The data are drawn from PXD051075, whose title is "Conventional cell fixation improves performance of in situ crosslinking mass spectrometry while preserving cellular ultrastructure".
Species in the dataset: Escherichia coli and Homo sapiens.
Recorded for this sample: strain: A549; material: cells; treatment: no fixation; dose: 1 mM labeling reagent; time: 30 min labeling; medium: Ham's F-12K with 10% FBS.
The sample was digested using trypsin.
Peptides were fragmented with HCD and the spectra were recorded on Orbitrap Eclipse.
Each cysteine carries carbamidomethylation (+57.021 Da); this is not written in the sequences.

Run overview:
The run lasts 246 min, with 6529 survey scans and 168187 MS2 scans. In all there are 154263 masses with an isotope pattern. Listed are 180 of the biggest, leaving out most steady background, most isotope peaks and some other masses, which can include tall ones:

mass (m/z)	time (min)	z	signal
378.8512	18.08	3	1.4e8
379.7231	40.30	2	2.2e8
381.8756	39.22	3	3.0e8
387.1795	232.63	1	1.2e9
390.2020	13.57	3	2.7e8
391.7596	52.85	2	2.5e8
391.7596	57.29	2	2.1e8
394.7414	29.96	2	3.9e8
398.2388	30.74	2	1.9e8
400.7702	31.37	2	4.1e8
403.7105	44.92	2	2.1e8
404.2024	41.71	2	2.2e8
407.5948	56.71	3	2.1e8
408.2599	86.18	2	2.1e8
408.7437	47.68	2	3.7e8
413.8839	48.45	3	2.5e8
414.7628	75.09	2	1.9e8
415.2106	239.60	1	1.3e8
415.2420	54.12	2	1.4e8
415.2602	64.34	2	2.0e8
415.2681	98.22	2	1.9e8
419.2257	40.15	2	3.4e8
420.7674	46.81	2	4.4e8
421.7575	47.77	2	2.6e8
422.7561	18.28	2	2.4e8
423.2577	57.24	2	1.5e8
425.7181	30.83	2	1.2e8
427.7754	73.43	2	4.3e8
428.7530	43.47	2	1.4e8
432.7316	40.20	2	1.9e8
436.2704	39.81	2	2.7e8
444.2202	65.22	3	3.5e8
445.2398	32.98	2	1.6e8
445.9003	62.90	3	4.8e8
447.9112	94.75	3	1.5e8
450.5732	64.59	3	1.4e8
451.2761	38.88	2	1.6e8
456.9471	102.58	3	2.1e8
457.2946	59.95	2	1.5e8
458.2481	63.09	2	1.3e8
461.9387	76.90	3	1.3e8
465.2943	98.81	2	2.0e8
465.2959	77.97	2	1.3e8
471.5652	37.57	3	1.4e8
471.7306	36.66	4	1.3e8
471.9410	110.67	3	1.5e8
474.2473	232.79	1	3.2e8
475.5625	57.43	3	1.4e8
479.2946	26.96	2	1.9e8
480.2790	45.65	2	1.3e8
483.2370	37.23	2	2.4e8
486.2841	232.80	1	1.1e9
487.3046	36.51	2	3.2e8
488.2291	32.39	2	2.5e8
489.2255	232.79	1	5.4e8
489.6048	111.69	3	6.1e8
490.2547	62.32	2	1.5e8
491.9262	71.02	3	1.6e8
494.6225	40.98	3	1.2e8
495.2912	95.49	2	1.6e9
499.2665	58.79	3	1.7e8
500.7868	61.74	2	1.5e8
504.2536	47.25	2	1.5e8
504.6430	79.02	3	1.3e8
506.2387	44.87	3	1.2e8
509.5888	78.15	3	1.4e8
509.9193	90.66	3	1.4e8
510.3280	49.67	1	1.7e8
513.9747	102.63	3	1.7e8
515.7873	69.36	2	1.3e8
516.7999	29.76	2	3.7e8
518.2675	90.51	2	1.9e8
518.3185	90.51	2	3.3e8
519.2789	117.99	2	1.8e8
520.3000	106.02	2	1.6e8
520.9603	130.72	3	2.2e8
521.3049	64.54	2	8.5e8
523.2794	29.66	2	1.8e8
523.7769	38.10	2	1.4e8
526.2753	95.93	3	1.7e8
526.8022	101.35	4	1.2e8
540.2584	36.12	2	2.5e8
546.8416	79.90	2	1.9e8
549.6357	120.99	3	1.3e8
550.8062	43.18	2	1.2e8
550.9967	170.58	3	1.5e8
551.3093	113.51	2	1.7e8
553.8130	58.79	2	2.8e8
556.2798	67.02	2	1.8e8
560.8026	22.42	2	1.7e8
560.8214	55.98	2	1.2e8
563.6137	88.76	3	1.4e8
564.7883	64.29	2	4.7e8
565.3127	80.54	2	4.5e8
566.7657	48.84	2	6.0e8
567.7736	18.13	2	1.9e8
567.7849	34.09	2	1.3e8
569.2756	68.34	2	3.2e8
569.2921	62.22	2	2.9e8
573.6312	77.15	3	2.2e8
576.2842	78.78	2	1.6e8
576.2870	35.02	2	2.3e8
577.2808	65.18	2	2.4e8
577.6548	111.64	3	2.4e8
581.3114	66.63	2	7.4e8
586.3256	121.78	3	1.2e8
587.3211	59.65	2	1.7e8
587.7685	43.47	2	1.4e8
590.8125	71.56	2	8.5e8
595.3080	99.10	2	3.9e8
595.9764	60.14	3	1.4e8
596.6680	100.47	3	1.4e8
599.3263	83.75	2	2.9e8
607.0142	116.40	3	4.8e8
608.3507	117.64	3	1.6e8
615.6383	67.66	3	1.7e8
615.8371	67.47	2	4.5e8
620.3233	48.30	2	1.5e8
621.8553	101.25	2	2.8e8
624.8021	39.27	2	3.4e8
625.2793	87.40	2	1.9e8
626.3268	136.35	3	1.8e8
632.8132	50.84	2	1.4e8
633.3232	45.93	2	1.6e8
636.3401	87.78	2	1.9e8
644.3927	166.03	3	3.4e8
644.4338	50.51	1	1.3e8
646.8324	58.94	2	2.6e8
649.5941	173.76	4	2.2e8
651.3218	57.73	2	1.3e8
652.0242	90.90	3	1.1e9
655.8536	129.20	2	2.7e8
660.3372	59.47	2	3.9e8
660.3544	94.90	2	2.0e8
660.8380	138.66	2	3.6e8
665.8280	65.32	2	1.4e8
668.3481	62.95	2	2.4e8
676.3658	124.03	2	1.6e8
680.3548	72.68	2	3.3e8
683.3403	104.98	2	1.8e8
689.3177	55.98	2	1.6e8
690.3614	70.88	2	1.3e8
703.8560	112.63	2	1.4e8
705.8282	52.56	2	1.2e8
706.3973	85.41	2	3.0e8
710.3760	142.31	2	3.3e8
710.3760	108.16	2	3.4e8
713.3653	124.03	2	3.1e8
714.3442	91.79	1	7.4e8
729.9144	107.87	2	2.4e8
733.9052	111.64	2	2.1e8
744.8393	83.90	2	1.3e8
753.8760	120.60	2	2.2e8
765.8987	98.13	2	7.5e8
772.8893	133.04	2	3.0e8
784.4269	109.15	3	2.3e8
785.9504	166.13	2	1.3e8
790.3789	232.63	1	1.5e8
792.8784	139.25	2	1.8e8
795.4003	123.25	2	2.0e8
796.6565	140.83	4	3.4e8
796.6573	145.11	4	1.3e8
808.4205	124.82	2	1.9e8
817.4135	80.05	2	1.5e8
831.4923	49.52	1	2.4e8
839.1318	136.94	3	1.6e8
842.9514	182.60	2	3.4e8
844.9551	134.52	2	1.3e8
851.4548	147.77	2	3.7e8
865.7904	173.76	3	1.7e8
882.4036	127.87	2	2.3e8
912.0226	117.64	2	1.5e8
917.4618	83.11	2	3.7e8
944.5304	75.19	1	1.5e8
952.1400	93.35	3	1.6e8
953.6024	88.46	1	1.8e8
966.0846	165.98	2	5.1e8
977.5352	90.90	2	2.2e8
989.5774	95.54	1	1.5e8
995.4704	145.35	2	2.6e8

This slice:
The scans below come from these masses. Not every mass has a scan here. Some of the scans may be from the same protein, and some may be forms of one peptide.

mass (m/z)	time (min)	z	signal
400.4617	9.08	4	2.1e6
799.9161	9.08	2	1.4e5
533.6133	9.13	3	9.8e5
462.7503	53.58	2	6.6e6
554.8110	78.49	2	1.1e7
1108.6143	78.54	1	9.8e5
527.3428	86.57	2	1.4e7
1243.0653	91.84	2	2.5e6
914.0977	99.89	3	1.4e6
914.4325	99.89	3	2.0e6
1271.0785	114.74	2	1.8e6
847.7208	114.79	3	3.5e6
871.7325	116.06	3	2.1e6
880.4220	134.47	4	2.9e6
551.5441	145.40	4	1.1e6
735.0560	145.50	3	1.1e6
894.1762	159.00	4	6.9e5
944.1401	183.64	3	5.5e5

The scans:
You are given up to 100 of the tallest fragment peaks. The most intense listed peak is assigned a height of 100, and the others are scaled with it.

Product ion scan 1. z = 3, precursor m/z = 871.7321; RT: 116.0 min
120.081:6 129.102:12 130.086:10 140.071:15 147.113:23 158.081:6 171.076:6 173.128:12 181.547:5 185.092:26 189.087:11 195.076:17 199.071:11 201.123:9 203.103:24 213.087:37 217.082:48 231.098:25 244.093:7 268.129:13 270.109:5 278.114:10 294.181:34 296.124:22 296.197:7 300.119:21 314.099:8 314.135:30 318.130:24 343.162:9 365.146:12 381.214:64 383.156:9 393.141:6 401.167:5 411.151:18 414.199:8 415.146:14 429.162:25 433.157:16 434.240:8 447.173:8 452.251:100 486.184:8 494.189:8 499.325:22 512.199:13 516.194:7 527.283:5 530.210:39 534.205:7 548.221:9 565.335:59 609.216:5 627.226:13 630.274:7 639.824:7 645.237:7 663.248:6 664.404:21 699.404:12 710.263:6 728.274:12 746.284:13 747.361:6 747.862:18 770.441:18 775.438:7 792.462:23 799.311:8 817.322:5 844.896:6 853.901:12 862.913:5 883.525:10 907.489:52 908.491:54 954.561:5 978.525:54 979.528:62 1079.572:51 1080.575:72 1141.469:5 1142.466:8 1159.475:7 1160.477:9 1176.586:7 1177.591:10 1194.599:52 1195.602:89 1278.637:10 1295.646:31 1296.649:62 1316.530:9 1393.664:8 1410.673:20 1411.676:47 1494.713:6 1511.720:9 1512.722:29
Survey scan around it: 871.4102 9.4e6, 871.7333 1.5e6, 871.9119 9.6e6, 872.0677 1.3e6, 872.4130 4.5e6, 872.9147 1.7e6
Identified fragments:
| m/z | ion |
|---|---|
| 129.102 | y1-H2O |
| 130.086 | y1-NH3 |
| 147.113 | y1 |
| 201.123 | y2-NH3 |
| 499.325 | y4 |
| 699.404 | y6 |
| 770.441 | y7 |
| 883.525 | y8 |
| 954.561 | y9 |
Candidates, best first:
* AAAPAPEEEMDECEQALAAEPK[+56.0262]AK picked at isotope +1 | 0.20
* AAAPAPEEEMDECEQALAAEPKAK[+56.0262] picked at isotope +1 | 0.15
The fragments leave the site open.

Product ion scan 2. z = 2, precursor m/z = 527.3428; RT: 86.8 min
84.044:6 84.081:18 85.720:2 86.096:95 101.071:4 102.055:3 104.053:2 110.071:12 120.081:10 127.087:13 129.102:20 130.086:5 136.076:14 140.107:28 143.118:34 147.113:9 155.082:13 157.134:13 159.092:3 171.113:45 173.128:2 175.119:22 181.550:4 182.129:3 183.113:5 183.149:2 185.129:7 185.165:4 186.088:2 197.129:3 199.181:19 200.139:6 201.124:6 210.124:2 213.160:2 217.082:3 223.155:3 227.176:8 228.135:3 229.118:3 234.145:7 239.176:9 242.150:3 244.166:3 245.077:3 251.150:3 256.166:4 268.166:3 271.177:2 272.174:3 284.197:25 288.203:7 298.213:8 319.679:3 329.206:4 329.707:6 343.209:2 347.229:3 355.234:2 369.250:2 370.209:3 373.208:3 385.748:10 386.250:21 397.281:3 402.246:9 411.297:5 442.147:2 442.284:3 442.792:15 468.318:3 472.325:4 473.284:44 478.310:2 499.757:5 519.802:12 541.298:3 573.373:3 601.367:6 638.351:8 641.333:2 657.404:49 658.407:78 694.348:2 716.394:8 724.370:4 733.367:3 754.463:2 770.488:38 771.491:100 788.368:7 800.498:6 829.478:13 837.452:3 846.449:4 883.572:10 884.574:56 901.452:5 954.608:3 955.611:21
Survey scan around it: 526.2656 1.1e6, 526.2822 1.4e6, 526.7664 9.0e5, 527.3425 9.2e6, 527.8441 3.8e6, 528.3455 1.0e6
Identified fragments:
| m/z | ion |
|---|---|
| 84.044 | Imm-Q-NH3 |
| 86.096 | Imm-L/I |
| 101.071 | Imm-Q |
| 143.118 | a2 |
| 171.113 | b2 |
| 175.119 | y1 |
| 271.177 | y2-NH3 |
| 284.197 | b3 |
| 288.203 | y2 |
| 329.206 | y5^2 |
| 355.234 | internal ILQ |
| 370.209 | internal LQQ |
| 385.748 | y6^2 |
| 397.281 | b4 |
| 657.404 | y5 |
| 770.488 | y6 |
| 883.572 | y7 |
Candidates, best first:
* IGILQQLLR | 0.95
Further peaks fit a co-eluting peptide: GPLM[+15.9949]MYISK [z=2] - y1 147.113, b2 155.082, y2 234.145, b3 268.166, y3 347.229, y5 641.333, y6 788.368, y7 901.452

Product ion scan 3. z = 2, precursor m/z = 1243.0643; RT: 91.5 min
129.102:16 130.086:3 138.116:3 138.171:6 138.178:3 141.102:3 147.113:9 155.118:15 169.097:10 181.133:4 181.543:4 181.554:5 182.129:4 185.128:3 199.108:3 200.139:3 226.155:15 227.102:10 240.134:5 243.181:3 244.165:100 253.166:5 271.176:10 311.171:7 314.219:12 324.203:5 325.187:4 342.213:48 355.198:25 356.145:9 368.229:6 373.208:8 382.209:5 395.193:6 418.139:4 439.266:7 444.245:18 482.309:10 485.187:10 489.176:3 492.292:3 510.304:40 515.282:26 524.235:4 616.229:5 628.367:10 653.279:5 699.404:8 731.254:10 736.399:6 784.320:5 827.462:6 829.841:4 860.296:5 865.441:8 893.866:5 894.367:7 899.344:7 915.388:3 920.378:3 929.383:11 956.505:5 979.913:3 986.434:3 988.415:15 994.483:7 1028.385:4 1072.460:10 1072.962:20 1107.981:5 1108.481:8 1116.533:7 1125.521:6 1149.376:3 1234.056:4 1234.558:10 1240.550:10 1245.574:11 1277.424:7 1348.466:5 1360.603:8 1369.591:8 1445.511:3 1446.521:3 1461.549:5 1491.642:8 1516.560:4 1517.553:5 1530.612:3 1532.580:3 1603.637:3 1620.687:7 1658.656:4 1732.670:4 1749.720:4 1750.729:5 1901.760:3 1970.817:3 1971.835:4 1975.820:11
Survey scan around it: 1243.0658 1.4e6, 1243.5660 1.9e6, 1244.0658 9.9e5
Identified fragments:
| m/z | ion |
|---|---|
| 129.102 | y1-H2O |
| 130.086 | y1-NH3 |
| 141.102 | internal AP-CO |
| 147.113 | y1 |
| 169.097 | internal AP |
| 182.129 | b2-H2O |
| 185.128 | internal AL |
| 199.108 | internal PE-CO |
| 200.139 | b2 |
| 226.155 | y2-H2O |
| 227.102 | internal PE |
| 240.134 | internal AAP |
| 243.181 | a3 |
| 244.165 | y2 |
| 253.166 | b3-H2O |
| 271.176 | b3 |
| 311.171 | internal AAAP |
| 314.219 | a4 |
| 324.203 | b4-H2O |
| 325.187 | b4-NH3 |
| 342.213 | b4 |
| 355.198 | y3-H2O |
| 356.145 | internal PEE |
| 373.208 | y3 |
| 395.193 | internal PAPE |
| 418.139 | internal CEQ |
| 439.266 | b5 |
| 444.245 | y4 |
| 482.309 | a6 |
| 485.187 | internal PEEE |
| 489.176 | internal CEQA |
| 492.292 | b6-H2O |
| 510.304 | b6 |
| 515.282 | y5 |
| 524.235 | internal PAPEE |
| 616.229 | internal PEEEM |
| 628.367 | y6 |
| 653.279 | internal PAPEEE |
| 699.404 | y7 |
| 731.254 | internal PEEEMD |
| 736.399 | b8 |
| 827.462 | y8 |
| 829.841 | b15^2 |
| 865.441 | b9 |
| 893.866 | b16^2 |
| 894.367 | b16^2 isotope |
| 920.378 | b17-H2O^2 |
| 929.383 | b17^2 |
| 956.505 | y9 |
| 988.415 | y17^2 |
| 994.483 | b10 |
| 1072.460 | y19^2 |
| 1072.962 | y19^2 isotope |
| 1107.981 | y20^2 |
| 1108.481 | y20^2 isotope |
| 1116.533 | y10 |
| 1125.521 | b11 |
| 1234.056 | precursor-H2O^2 |
| 1234.558 | precursor-NH3^2 |
| 1240.550 | b12 |
| 1245.574 | y11 |
| 1360.603 | y12 |
| 1369.591 | b13 |
| 1491.642 | y13 |
| 1620.687 | y14 |
| 1658.656 | b15 |
| 1749.720 | y15 |
| 1750.729 | y15 isotope |
| 1975.820 | y17 |
Candidates, best first:
* KAAAPAPEEEMDECEQALAAEPK | 0.99

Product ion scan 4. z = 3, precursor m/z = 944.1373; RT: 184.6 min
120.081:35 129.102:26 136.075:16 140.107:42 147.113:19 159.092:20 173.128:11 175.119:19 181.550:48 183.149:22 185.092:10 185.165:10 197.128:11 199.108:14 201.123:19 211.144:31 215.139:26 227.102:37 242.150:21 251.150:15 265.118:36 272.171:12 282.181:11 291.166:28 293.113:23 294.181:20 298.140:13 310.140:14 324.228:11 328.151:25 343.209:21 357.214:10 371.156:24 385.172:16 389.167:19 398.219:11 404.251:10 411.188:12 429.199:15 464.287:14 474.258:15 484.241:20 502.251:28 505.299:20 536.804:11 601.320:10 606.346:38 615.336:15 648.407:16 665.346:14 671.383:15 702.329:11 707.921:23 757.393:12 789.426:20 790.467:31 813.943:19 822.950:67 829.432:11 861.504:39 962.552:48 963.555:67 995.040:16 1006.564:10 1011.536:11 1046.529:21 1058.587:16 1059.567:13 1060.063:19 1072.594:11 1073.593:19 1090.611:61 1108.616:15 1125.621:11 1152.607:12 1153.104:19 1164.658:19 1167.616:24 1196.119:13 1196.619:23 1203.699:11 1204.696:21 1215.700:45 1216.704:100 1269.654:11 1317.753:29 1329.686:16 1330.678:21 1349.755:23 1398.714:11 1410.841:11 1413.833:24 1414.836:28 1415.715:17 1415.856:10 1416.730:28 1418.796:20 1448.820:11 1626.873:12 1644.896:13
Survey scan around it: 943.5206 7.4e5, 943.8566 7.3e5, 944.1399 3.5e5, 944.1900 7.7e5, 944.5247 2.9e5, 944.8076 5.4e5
Identified fragments:
| m/z | ion |
|---|---|
| 120.081 | Imm-F |
| 129.102 | y1-H2O |
| 136.075 | Imm-Y |
| 147.113 | y1 |
| 159.092 | Imm-W |
| 265.118 | a2 |
| 293.113 | b2 |
| 294.181 | y2 |
| 648.407 | y5 |
| 995.040 | y17^2 |
| 1059.567 | y18^2 |
| 1060.063 | y18^2 isotope |
| 1108.616 | y9 |
| 1152.607 | y19^2 |
| 1153.104 | y19^2 isotope |
| 1196.119 | y20^2 |
| 1196.619 | y20^2 isotope |
| 1269.654 | y21^2 |
| 1349.755 | y11 |
| 1448.820 | y12 |
Candidates, best first:
* EYFSWEGAFQHVGK[+56.0262]AFNQGK[+56.0262]IFK | 0.40

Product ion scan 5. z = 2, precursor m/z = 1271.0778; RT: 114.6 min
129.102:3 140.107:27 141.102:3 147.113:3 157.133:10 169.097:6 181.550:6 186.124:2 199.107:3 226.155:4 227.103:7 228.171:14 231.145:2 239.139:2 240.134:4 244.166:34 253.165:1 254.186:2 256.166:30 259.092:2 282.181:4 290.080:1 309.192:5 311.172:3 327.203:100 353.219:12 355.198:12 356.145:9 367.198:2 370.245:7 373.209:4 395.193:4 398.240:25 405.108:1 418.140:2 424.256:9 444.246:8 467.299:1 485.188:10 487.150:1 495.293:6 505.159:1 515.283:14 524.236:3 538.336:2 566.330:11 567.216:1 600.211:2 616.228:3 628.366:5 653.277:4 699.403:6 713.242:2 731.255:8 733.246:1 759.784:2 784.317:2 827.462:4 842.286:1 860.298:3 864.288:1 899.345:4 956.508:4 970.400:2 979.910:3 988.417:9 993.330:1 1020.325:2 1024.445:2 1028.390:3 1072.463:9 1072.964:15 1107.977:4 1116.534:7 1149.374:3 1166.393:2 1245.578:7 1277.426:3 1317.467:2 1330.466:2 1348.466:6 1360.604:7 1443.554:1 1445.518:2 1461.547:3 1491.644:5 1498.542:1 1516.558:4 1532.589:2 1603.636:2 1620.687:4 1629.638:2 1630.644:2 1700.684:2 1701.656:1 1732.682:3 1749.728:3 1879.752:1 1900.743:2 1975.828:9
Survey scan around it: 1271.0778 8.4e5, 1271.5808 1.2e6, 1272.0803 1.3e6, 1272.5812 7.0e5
Against scan 3, the neutral mass is about 56.03 Da heavier. The peaks in common include that scan's y12, y13, y14, y15, y17, y17^2, y19^2 and y20^2. Shifted by that mass: that scan's b2 to 256.166, b3 to 327.203, b4 to 398.240, b5 to 495.293, b6 to 566.330.
Identified fragments:
| m/z | ion |
|---|---|
| 129.102 | y1-H2O |
| 141.102 | internal AP-CO |
| 147.113 | y1 |
| 157.133 | a1 |
| 169.097 | internal AP |
| 199.107 | internal PE-CO |
| 226.155 | y2-H2O |
| 227.103 | internal PE |
| 228.171 | a2 |
| 239.139 | b2-NH3 |
| 240.134 | internal AAP |
| 244.166 | y2 |
| 256.166 | b2 |
| 259.092 | internal EE |
| 290.080 | internal EC |
| 309.192 | b3-H2O |
| 311.172 | internal AAAP |
| 327.203 | b3 |
| 355.198 | y3-H2O |
| 356.145 | internal PEE |
| 370.245 | a4 |
| 373.209 | y3 |
| 395.193 | internal PAPE |
| 398.240 | b4 |
| 405.108 | internal DEC |
| 418.140 | internal CEQ |
| 444.246 | y4 |
| 467.299 | a5 |
| 485.188 | internal PEEE |
| 495.293 | b5 |
| 505.159 | internal EEMD |
| 515.283 | y5 |
| 524.236 | internal PAPEE |
| 538.336 | a6 |
| 566.330 | b6 |
| 616.228 | internal PEEEM |
| 628.366 | y6 |
| 653.277 | internal PAPEEE |
| 699.403 | y7 |
| 731.255 | internal PEEEMD |
| 784.317 | b14-H2O^2 |
| 827.462 | y8 |
| 956.508 | y9 |
| 979.910 | y17-NH3^2 |
| 988.417 | y17^2 |
| 1072.463 | y19^2 |
| 1072.964 | y19^2 isotope |
| 1107.977 | y20^2 |
| 1116.534 | y10 |
| 1245.578 | y11 |
| 1360.604 | y12 |
| 1491.644 | y13 |
| 1620.687 | y14 |
| 1749.728 | y15 |
| 1975.828 | y17 |
Candidates, best first:
* K[+56.0262]AAAPAPEEEMDECEQALAAEPK | 0.90

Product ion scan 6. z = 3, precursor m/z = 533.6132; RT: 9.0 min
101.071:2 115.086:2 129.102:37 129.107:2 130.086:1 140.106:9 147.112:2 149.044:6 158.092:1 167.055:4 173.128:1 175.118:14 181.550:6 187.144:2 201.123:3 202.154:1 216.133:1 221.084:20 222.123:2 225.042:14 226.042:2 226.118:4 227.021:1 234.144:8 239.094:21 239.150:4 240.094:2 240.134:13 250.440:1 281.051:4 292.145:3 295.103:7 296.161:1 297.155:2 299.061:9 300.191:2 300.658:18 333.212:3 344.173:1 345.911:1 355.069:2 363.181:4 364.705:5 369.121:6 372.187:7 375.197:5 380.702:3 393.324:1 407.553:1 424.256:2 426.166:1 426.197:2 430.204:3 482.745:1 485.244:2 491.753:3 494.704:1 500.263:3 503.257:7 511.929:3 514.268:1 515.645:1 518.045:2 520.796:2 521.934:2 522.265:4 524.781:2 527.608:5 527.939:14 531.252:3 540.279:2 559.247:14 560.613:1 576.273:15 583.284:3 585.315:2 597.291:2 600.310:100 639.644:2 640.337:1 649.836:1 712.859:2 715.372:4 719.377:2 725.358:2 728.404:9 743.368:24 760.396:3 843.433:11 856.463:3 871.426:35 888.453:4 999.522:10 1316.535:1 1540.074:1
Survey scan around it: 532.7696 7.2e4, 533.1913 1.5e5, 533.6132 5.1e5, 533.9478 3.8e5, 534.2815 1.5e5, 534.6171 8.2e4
Identified fragments:
| m/z | ion |
|---|---|
| 101.071 | Imm-Q |
| 158.092 | y1-NH3 |
| 175.118 | y1 |
| 226.118 | internal PQ |
| 292.145 | y5-NH3^2 |
| 297.155 | internal PQA |
| 300.658 | y5^2 |
| 363.181 | b6-H2O^2 |
| 364.705 | y6^2 |
| 372.187 | b6^2 |
| 375.197 | y3 |
| 426.197 | internal PQAE |
| 430.204 | b4 |
| 485.244 | y4-H2O |
| 491.753 | b8-NH3^2 |
| 500.263 | b8^2 |
| 503.257 | y4 |
| 520.796 | y8^2 |
| 527.608 | precursor-H2O^3 |
| 527.939 | precursor-NH3^3 |
| 531.252 | a5 |
| 540.279 | b9-NH3^2 |
| 559.247 | b5 |
| 583.284 | y5-NH3 |
| 585.315 | y9^2 |
| 600.310 | y5 |
| 649.836 | y10^2 |
| 712.859 | b12^2 |
| 715.372 | a6 |
| 719.377 | y11-NH3^2 |
| 725.358 | b6-H2O |
| 728.404 | y6 |
| 743.368 | b6 |
| 843.433 | a7 |
| 856.463 | y7 |
| 871.426 | b7 |
| 999.522 | b8 |
Candidates, best first:
* GSREEK[+56.0262]QKPQAER | 0.90

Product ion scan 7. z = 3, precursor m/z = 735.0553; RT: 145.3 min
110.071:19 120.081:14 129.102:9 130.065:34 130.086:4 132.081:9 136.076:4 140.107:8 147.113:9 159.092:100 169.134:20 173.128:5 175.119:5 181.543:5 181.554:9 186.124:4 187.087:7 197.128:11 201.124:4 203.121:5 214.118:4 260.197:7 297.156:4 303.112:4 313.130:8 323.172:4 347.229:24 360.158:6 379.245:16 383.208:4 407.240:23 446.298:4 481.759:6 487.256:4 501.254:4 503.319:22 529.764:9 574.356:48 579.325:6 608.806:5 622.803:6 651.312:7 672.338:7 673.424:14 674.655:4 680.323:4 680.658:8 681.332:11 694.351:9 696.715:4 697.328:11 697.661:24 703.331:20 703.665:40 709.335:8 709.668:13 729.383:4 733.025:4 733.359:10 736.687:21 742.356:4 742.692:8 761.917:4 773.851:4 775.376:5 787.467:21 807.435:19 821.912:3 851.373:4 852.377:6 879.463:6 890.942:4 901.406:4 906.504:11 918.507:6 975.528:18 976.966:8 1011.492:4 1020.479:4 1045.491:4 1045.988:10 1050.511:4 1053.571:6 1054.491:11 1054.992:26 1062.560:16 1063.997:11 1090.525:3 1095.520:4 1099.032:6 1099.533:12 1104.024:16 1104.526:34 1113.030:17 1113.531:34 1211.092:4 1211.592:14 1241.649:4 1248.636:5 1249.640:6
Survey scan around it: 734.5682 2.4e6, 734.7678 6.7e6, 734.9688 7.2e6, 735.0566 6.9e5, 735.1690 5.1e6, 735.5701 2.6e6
Identified fragments:
| m/z | ion |
|---|---|
| 110.071 | Imm-H |
| 120.081 | Imm-F |
| 175.119 | y1 |
| 360.158 | b3 |
| 481.759 | b8^2 |
| 579.325 | y4 |
| 681.332 | b6 |
| 694.351 | y5 |
| 696.715 | y17^3 |
| 729.383 | precursor-NH3^3 |
| 761.917 | y12^2 |
| 807.435 | y6 |
| 906.504 | y7 |
| 1053.571 | y8 |
| 1241.649 | y10 |
Candidates, best first:
* DPFAHLPK[+56.0262]STFVLDEFKR | 0.40

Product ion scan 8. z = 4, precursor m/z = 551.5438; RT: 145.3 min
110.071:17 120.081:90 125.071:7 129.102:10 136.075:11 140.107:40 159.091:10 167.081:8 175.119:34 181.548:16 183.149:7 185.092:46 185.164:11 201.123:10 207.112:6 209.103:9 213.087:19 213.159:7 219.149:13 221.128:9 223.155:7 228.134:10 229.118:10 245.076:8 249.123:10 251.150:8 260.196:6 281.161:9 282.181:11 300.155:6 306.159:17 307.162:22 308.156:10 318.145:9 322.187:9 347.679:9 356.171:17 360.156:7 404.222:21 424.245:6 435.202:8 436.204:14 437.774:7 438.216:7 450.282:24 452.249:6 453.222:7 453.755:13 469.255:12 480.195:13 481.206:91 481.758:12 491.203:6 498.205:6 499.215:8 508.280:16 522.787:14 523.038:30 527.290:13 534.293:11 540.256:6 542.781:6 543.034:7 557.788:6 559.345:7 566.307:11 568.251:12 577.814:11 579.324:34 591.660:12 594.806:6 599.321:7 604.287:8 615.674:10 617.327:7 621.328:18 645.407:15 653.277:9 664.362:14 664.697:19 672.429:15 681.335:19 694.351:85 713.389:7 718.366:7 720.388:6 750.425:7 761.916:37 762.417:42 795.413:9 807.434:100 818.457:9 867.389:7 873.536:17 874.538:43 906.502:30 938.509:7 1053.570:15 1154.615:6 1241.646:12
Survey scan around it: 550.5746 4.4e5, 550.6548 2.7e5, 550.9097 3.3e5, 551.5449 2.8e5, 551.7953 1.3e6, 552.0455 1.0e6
Identified fragments:
| m/z | ion |
|---|---|
| 110.071 | Imm-H |
| 120.081 | Imm-F |
| 175.119 | y1 |
| 185.092 | a2 |
| 185.164 | internal VL-CO |
| 201.123 | internal LD-CO |
| 209.103 | internal AH |
| 213.087 | b2 |
| 213.159 | internal VL |
| 221.128 | internal TF-CO |
| 223.155 | internal HL-CO |
| 229.118 | internal LD |
| 245.076 | internal DE |
| 249.123 | internal TF |
| 251.150 | internal HL |
| 281.161 | y4-H2O^2 |
| 282.181 | internal PK[+56.0262] |
| 322.187 | internal AHL |
| 347.679 | y5^2 |
| 356.171 | internal FAH |
| 360.156 | b3 |
| 404.222 | y6^2 |
| 450.282 | y3 |
| 453.222 | internal PFAH |
| 453.755 | y7^2 |
| 469.255 | internal FAHL |
| 481.758 | b8^2 |
| 508.280 | y12^3 |
| 522.787 | y17^4 |
| 523.038 | y17^4 isotope |
| 527.290 | y8^2 |
| 540.256 | a5 |
| 566.307 | internal PFAHL |
| 568.251 | b5 |
| 577.814 | y9^2 |
| 579.324 | y4 |
| 591.660 | y14^3 |
| 617.327 | internal PK[+56.0262]STF |
| 621.328 | y10^2 |
| 664.362 | y16^3 |
| 664.697 | y16^3 isotope |
| 681.335 | b6 |
| 694.351 | y5 |
| 713.389 | y11^2 |
| 761.916 | y12^2 |
| 762.417 | y12^2 isotope |
| 807.434 | y6 |
| 818.457 | y13^2 |
| 906.502 | y7 |
| 1053.570 | y8 |
| 1154.615 | y9 |
| 1241.646 | y10 |
Candidates, best first:
* DPFAHLPK[+56.0262]STFVLDEFKR | 0.90

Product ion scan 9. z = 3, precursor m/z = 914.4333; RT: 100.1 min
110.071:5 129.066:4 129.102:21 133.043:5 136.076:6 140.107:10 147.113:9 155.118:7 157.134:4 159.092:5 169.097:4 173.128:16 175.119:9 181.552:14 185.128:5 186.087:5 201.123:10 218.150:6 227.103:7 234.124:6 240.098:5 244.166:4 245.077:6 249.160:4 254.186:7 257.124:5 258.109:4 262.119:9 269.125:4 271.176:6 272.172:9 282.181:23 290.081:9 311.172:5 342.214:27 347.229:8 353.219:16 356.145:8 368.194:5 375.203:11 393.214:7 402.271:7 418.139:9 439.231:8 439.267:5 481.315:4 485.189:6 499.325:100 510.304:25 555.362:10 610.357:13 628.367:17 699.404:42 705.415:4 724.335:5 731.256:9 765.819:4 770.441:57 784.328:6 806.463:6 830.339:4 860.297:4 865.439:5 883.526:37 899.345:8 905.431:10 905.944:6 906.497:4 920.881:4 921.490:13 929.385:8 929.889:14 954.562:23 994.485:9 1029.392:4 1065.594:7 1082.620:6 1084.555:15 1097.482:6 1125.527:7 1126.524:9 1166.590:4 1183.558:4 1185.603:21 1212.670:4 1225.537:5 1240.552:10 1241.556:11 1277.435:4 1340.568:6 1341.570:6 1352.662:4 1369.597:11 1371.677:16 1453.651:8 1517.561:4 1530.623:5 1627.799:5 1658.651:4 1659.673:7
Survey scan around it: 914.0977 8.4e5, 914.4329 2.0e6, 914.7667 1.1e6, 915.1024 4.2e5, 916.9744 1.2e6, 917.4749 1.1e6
Identified fragments:
| m/z | ion |
|---|---|
| 129.102 | y1-H2O |
| 133.043 | Imm-C(cam) |
| 147.113 | y1 |
| 157.134 | internal AL-CO |
| 169.097 | internal AP |
| 185.128 | internal AL |
| 201.123 | y2-NH3 |
| 218.150 | y2 |
| 227.103 | internal PE |
| 240.098 | internal EQ-H2O |
| 245.077 | internal DE |
| 254.186 | internal PK[+56.0262]-CO |
| 258.109 | internal EQ |
| 271.176 | b3 |
| 282.181 | internal PK[+56.0262] |
| 290.081 | internal EC |
| 311.172 | internal AAAP |
| 342.214 | b4 |
| 353.219 | internal PK[+56.0262]A |
| 356.145 | internal PEE |
| 402.271 | y3 |
| 418.139 | internal CEQ |
| 439.267 | b5 |
| 481.315 | y4-H2O |
| 485.189 | internal PEEE |
| 499.325 | y4 |
| 510.304 | b6 |
| 610.357 | y5-H2O |
| 628.367 | y5 |
| 699.404 | y6 |
| 731.256 | internal PEEEMD |
| 770.441 | y7 |
| 865.439 | b9 |
| 883.526 | y8 |
| 920.881 | b17-NH3^2 |
| 929.385 | b17^2 |
| 929.889 | b17^2 isotope |
| 954.562 | y9 |
| 994.485 | b10 |
| 1065.594 | y10-NH3 |
| 1082.620 | y10 |
| 1125.527 | b11 |
| 1126.524 | b11 isotope |
| 1240.552 | b12 |
| 1241.556 | b12 isotope |
| 1369.597 | b13 |
Candidates, best first:
* KAAAPAPEEEMDECEQALAAEPK[+56.0262]AK picked at isotope +1 | 0.90

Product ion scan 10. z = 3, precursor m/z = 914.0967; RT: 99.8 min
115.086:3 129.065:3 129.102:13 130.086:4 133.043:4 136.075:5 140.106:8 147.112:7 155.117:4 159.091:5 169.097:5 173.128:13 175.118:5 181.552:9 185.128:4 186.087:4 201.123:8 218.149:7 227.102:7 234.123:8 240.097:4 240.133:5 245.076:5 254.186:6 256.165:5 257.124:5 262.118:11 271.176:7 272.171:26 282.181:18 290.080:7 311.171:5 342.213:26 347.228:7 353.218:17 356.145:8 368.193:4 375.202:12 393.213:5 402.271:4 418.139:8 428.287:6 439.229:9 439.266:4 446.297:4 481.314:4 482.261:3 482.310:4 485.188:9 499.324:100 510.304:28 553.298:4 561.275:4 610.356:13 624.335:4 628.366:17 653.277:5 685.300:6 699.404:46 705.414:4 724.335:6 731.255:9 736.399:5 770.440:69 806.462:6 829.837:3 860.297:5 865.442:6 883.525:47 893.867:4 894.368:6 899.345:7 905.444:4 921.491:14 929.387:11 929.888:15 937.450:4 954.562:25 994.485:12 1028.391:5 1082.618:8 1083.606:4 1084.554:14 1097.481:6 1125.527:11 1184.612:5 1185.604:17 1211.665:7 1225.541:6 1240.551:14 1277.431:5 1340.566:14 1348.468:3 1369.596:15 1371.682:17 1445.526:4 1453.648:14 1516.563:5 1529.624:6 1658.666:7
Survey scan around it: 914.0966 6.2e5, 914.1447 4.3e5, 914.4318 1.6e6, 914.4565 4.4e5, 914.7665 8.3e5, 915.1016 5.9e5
Relative to scan 3, this peptide measures about 255.15 Da heavier. Recurring here: scan 3's b11, b12, b13, b15, b15^2, b16^2, b17^2 and y1. Shifted by that mass: scan 3's y2 to 499.324 (y4 here), y3 to 628.366 (y5 here), y4 to 699.404 (y6 here), y5 to 770.440 (y7 here), y6 to 883.525 (y8 here).
Identified fragments:
| m/z | ion |
|---|---|
| 129.102 | y1-H2O |
| 130.086 | y1-NH3 |
| 133.043 | Imm-C(cam) |
| 147.112 | y1 |
| 169.097 | internal AP |
| 185.128 | internal AL |
| 201.123 | y2-NH3 |
| 218.149 | y2 |
| 227.102 | internal PE |
| 240.133 | internal AAP |
| 245.076 | internal DE |
| 254.186 | internal PK[+56.0262]-CO |
| 256.165 | internal K[+56.0262]A |
| 271.176 | b3 |
| 282.181 | internal PK[+56.0262] |
| 290.080 | internal EC |
| 311.171 | internal AAAP |
| 342.213 | b4 |
| 353.218 | internal PK[+56.0262]A |
| 356.145 | internal PEE |
| 402.271 | y3 |
| 418.139 | internal CEQ |
| 439.266 | b5 |
| 481.314 | y4-H2O |
| 482.261 | internal AEPK[+56.0262] |
| 482.310 | a6 |
| 485.188 | internal PEEE |
| 499.324 | y4 |
| 510.304 | b6 |
| 610.356 | y5-H2O |
| 628.366 | y5 |
| 653.277 | internal PAPEEE |
| 685.300 | b13^2 |
| 699.404 | y6 |
| 731.255 | internal PEEEMD |
| 736.399 | b8 |
| 770.440 | y7 |
| 829.837 | b15^2 |
| 865.442 | b9 |
| 883.525 | y8 |
| 893.867 | b16^2 |
| 894.368 | b16^2 isotope |
| 929.387 | b17^2 |
| 929.888 | b17^2 isotope |
| 954.562 | y9 |
| 994.485 | b10 |
| 1082.618 | y10 |
| 1125.527 | b11 |
| 1211.665 | y11 |
| 1240.551 | b12 |
| 1369.596 | b13 |
| 1371.682 | y12 |
| 1529.624 | b14 |
| 1658.666 | b15 |
Candidates, best first:
* KAAAPAPEEEMDECEQALAAEPK[+56.0262]AK | 0.90

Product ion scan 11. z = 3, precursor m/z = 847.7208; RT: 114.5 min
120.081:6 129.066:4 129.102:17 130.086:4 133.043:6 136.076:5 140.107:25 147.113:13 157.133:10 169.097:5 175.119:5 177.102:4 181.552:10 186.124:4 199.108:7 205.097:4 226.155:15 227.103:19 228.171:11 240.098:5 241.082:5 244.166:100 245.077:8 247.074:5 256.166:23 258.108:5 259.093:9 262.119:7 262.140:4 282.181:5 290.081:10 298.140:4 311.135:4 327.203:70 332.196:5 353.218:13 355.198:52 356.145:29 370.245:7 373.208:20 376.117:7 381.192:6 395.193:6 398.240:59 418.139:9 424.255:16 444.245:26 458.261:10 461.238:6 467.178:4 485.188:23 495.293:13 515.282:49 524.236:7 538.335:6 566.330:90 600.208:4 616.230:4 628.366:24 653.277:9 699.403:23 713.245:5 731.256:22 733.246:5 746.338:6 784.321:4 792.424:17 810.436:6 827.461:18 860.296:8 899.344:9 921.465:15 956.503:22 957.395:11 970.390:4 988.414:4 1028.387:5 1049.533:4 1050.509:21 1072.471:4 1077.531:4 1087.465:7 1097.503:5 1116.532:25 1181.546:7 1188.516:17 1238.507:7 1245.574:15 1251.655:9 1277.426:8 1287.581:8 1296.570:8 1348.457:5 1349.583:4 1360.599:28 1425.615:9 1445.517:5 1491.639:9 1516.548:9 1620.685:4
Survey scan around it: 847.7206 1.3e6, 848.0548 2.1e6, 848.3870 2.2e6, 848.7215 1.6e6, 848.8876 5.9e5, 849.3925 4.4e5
The same neutral mass as scan 5, at another charge and at about the same time. Recurring here: that scan's y8, y9, y10, y11, y12, y13, y14 and y17^2.
Identified fragments:
| m/z | ion |
|---|---|
| 129.102 | y1-H2O |
| 130.086 | y1-NH3 |
| 133.043 | Imm-C(cam) |
| 147.113 | y1 |
| 157.133 | a1 |
| 169.097 | internal AP |
| 199.108 | internal PE-CO |
| 226.155 | y2-H2O |
| 227.103 | internal PE |
| 228.171 | a2 |
| 240.098 | internal EQ-H2O |
| 241.082 | internal EE-H2O |
| 244.166 | y2 |
| 245.077 | internal DE |
| 247.074 | internal MD |
| 256.166 | b2 |
| 258.108 | internal EQ |
| 259.093 | internal EE |
| 290.081 | internal EC |
| 298.140 | internal APE |
| 327.203 | b3 |
| 332.196 | b7^2 |
| 355.198 | y3-H2O |
| 356.145 | internal PEE |
| 370.245 | a4 |
| 373.208 | y3 |
| 376.117 | internal EMD |
| 395.193 | internal PAPE |
| 398.240 | b4 |
| 418.139 | internal CEQ |
| 444.245 | y4 |
| 461.238 | b9^2 |
| 485.188 | internal PEEE |
| 495.293 | b5 |
| 515.282 | y5 |
| 524.236 | internal PAPEE |
| 538.335 | a6 |
| 566.330 | b6 |
| 616.230 | internal PEEEM |
| 628.366 | y6 |
| 653.277 | internal PAPEEE |
| 699.403 | y7 |
| 731.256 | internal PEEEMD |
| 784.321 | b14-H2O^2 |
| 792.424 | b8 |
| 810.436 | y8-NH3 |
| 827.461 | y8 |
| 921.465 | b9 |
| 956.503 | y9 |
| 957.395 | b17^2 |
| 988.414 | y17^2 |
| 1050.509 | b10 |
| 1116.532 | y10 |
| 1181.546 | b11 |
| 1245.574 | y11 |
| 1296.570 | b12 |
| 1360.599 | y12 |
| 1425.615 | b13 |
| 1491.639 | y13 |
| 1620.685 | y14 |
Candidates, best first:
* K[+56.0262]AAAPAPEEEMDECEQALAAEPK | 0.60
* [+56.0262]-KAAAPAPEEEMDECEQALAAEPK | 0.25
The fragments leave the site open.

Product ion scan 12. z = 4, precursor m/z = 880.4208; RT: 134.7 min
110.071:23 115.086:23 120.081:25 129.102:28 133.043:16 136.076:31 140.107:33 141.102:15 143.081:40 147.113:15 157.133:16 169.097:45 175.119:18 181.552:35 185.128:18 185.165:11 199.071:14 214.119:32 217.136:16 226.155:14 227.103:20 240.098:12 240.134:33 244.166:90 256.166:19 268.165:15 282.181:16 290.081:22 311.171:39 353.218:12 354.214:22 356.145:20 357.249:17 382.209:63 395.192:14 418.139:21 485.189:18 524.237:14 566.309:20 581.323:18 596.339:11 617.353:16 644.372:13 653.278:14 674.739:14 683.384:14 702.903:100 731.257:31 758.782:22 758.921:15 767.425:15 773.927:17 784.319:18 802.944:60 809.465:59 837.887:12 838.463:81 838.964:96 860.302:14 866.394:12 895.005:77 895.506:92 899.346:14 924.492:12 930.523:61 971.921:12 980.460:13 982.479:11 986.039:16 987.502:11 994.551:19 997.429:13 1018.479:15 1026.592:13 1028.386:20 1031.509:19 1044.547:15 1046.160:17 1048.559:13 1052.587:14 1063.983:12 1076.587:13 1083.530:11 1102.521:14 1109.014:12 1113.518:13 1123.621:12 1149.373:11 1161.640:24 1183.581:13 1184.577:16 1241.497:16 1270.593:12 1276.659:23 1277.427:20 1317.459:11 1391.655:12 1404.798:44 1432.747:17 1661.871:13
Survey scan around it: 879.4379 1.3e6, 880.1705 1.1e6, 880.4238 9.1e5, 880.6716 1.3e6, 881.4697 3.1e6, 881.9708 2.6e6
Identified fragments:
| m/z | ion |
|---|---|
| 110.071 | Imm-H |
| 115.086 | a2 |
| 120.081 | Imm-F |
| 129.102 | y1-H2O |
| 133.043 | Imm-C(cam) |
| 141.102 | internal AP-CO |
| 143.081 | b2 |
| 147.113 | y1 |
| 157.133 | internal AL-CO |
| 169.097 | internal AP |
| 185.128 | internal AL |
| 214.119 | b3 |
| 226.155 | y2-H2O |
| 227.103 | internal PE |
| 240.134 | internal AAP |
| 244.166 | y2 |
| 256.166 | internal K[+56.0262]A |
| 282.181 | internal PK[+56.0262] |
| 290.081 | internal EC |
| 311.171 | b4 |
| 353.218 | internal PK[+56.0262]A |
| 354.214 | a5 |
| 356.145 | internal PEE |
| 357.249 | y3 |
| 382.209 | b5 |
| 395.192 | internal PAPE |
| 418.139 | internal CEQ |
| 485.189 | internal PEEE |
| 524.237 | internal PAPEE |
| 566.309 | internal PFAHL |
| 596.339 | internal PK[+56.0262]AKD |
| 653.278 | internal PAPEEE |
| 702.903 | y12^2 |
| 731.257 | internal PEEEMD |
| 767.425 | y13^2 |
| 802.944 | y14^2 |
| 809.465 | y7 |
| 838.463 | y15^2 |
| 838.964 | y15^2 isotope |
| 866.394 | b9 |
| 895.005 | y16^2 |
| 895.506 | y16^2 isotope |
| 924.492 | y8 |
| 930.523 | y17^2 |
| 986.039 | y18-NH3^2 |
| 994.551 | y18^2 |
| 997.429 | b10 |
| 1046.160 | y27^3 |
| 1052.587 | y9 |
| 1123.621 | y10 |
| 1241.497 | b12 |
| 1404.798 | y12 |
Candidates, best first:
* AAAPAPEEEMDECEQALAAEPK[+56.0262]AKDPFAHLPK picked at isotope +1 | 0.90

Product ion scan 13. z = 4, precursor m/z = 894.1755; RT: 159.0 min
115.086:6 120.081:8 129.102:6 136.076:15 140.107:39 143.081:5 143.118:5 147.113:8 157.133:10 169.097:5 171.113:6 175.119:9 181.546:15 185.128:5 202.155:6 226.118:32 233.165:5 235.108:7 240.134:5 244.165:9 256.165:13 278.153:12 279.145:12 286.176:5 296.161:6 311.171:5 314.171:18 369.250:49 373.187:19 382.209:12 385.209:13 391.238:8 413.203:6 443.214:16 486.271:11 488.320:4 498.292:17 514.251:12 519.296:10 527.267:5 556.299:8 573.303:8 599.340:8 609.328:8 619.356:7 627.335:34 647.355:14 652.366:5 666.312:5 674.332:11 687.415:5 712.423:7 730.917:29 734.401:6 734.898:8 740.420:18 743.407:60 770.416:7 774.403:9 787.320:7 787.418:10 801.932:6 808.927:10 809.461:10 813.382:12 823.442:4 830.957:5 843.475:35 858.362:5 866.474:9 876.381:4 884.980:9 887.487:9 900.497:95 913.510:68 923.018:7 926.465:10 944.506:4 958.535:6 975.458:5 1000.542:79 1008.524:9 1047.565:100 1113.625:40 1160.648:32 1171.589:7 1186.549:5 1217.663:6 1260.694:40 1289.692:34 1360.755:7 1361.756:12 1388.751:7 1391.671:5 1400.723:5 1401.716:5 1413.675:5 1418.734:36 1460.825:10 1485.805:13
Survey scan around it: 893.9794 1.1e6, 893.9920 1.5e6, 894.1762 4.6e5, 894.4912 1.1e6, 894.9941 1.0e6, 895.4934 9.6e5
Identified fragments:
| m/z | ion |
|---|---|
| 115.086 | a2 |
| 120.081 | Imm-F |
| 129.102 | y1-H2O |
| 143.081 | b2 |
| 147.113 | y1 |
| 244.165 | y2 |
| 311.171 | b4 |
| 382.209 | b5 |
| 730.917 | y12^2 |
| 809.461 | y7 |
| 830.957 | y14^2 |
| 866.474 | y15^2 |
| 923.018 | y16^2 |
| 958.535 | y17^2 |
| 1460.825 | y12 |
Candidates, best first:
* AAAPAPEEEMDECEQALAAEPK[+56.0262]AK[+56.0262]DPFAHLPK | 0.35

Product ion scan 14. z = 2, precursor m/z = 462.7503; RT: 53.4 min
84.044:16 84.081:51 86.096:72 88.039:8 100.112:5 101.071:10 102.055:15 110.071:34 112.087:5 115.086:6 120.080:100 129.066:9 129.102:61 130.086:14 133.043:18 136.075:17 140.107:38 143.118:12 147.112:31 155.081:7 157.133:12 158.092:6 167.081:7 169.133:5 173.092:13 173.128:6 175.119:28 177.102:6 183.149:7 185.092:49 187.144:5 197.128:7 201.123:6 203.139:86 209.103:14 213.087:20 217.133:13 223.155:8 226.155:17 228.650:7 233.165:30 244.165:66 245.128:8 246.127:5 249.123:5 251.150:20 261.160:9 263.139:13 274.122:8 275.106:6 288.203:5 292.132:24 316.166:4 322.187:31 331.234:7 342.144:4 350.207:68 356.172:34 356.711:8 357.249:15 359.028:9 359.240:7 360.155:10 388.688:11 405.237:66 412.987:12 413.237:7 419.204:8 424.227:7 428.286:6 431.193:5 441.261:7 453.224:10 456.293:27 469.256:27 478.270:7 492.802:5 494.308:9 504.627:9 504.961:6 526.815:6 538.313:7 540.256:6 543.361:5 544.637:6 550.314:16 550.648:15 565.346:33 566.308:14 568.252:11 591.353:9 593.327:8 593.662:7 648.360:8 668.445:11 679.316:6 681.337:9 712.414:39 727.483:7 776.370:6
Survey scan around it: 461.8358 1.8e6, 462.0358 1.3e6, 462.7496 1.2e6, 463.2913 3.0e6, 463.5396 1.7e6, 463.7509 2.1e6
Compared with scan 8, the neutral mass is about 1278.66 Da lighter. The peaks in common include scan 8's b2, b3, b5 and b6.
Identified fragments:
| m/z | ion |
|---|---|
| 84.081 | Imm-K-NH3 |
| 86.096 | Imm-L/I |
| 88.039 | a1 |
| 110.071 | Imm-H |
| 120.080 | Imm-F |
| 129.102 | y1-H2O |
| 130.086 | y1-NH3 |
| 147.112 | y1 |
| 185.092 | a2 |
| 213.087 | b2 |
| 226.155 | y2-H2O |
| 244.165 | y2 |
| 316.166 | internal PFA |
| 322.187 | internal AHL |
| 342.144 | b3-H2O |
| 356.172 | internal FAH |
| 356.711 | y6^2 |
| 357.249 | y3 |
| 360.155 | b3 |
| 405.237 | y7^2 |
| 431.193 | b4 |
| 453.224 | internal PFAH |
| 469.256 | internal FAHL |
| 494.308 | y4 |
| 540.256 | a5 |
| 565.346 | y5 |
| 566.308 | internal PFAHL |
| 568.252 | b5 |
| 681.337 | b6 |
| 712.414 | y6 |
Candidates, best first:
* DPFAHLPK | 0.99

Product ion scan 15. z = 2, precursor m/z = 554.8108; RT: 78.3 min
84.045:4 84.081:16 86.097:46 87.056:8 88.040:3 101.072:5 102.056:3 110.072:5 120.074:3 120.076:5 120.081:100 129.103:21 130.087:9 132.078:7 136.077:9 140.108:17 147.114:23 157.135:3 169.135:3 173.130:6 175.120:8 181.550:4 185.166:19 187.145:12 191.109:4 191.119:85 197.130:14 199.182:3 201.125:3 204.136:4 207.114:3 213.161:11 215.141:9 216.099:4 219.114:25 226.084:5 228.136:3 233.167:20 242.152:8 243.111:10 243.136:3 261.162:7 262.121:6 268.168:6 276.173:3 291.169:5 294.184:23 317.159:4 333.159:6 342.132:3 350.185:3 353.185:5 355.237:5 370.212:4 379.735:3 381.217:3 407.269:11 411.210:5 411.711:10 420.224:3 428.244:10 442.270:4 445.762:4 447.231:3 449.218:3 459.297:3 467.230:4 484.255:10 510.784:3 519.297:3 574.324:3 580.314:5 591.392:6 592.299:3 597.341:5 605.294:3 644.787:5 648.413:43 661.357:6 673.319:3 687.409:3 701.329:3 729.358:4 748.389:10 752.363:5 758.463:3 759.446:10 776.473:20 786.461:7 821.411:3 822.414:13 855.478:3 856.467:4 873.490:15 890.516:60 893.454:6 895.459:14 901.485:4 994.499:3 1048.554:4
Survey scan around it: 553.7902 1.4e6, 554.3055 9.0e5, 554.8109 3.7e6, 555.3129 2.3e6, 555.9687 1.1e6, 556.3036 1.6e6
Identified fragments:
| m/z | ion |
|---|---|
| 84.045 | Imm-Q-NH3 |
| 84.081 | Imm-K-NH3 |
| 86.097 | Imm-L/I |
| 87.056 | Imm-N |
| 101.072 | Imm-Q |
| 120.081 | Imm-F |
| 129.103 | y1-H2O |
| 130.087 | y1-NH3 |
| 147.114 | y1 |
| 191.119 | a2 |
| 219.114 | b2 |
| 233.167 | internal IF-CO |
| 242.152 | internal GK[+56.0262] |
| 243.111 | internal NQ |
| 261.162 | internal IF |
| 262.121 | internal FN |
| 276.173 | y2-H2O |
| 294.184 | y2 |
| 333.159 | b3 |
| 355.237 | internal GK[+56.0262]I |
| 370.212 | internal QGK[+56.0262] |
| 407.269 | y3 |
| 445.762 | y7^2 |
| 484.255 | internal NQGK[+56.0262] |
| 510.784 | y8-NH3^2 |
| 519.297 | y8^2 |
| 591.392 | y4 |
| 648.413 | y5 |
| 759.446 | y6-NH3 |
| 776.473 | y6 |
| 873.490 | y7-NH3 |
| 890.516 | y7 |
Candidates, best first:
* AFNQGK[+56.0262]IFK | 0.90

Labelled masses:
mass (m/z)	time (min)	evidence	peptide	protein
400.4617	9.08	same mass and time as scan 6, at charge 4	GSREEK[+56.0262]QKPQAER	EEF1G
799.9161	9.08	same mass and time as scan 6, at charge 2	GSREEK[+56.0262]QKPQAER	EEF1G
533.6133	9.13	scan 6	GSREEK[+56.0262]QKPQAER	EEF1G
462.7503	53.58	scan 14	DPFAHLPK	EEF1G
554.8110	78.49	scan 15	AFNQGK[+56.0262]IFK	EEF1G
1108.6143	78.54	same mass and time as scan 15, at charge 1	AFNQGK[+56.0262]IFK	EEF1G
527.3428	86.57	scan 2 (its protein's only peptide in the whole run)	IGILQQLLR	TROAP (rests on one peptide)
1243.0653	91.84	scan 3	KAAAPAPEEEMDECEQALAAEPK	EEF1G
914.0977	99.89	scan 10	KAAAPAPEEEMDECEQALAAEPK[+56.0262]AK	EEF1G
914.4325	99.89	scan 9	KAAAPAPEEEMDECEQALAAEPK[+56.0262]AK picked at isotope +1	EEF1G
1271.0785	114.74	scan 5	K[+56.0262]AAAPAPEEEMDECEQALAAEPK	EEF1G
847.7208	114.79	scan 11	K[+56.0262]AAAPAPEEEMDECEQALAAEPK (site uncertain)	EEF1G
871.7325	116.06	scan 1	AAAPAPEEEMDECEQALAAEPK[+56.0262]AK picked at isotope +1 (only a guess)	EEF1G, if the peptide is right
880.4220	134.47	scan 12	AAAPAPEEEMDECEQALAAEPK[+56.0262]AKDPFAHLPK picked at isotope +1	EEF1G
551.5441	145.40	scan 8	DPFAHLPK[+56.0262]STFVLDEFKR	EEF1G
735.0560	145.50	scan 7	DPFAHLPK[+56.0262]STFVLDEFKR (only a guess)	EEF1G, if the peptide is right
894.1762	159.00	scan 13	AAAPAPEEEMDECEQALAAEPK[+56.0262]AK[+56.0262]DPFAHLPK (only a guess)	EEF1G, if the peptide is right
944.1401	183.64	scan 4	EYFSWEGAFQHVGK[+56.0262]AFNQGK[+56.0262]IFK (only a guess)	EEF1G, if the peptide is right

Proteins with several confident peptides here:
- Scans 3, 5, 6, 8, 9, 10, 11, 12, 14 and 15: 7 peptides of Elongation factor 1-gamma (EEF1G, P26641). These scans cover residues 236-248, 253-295 and 429-437 of its 437 residues. Scans 1, 4, 7 and 13 may belong here too.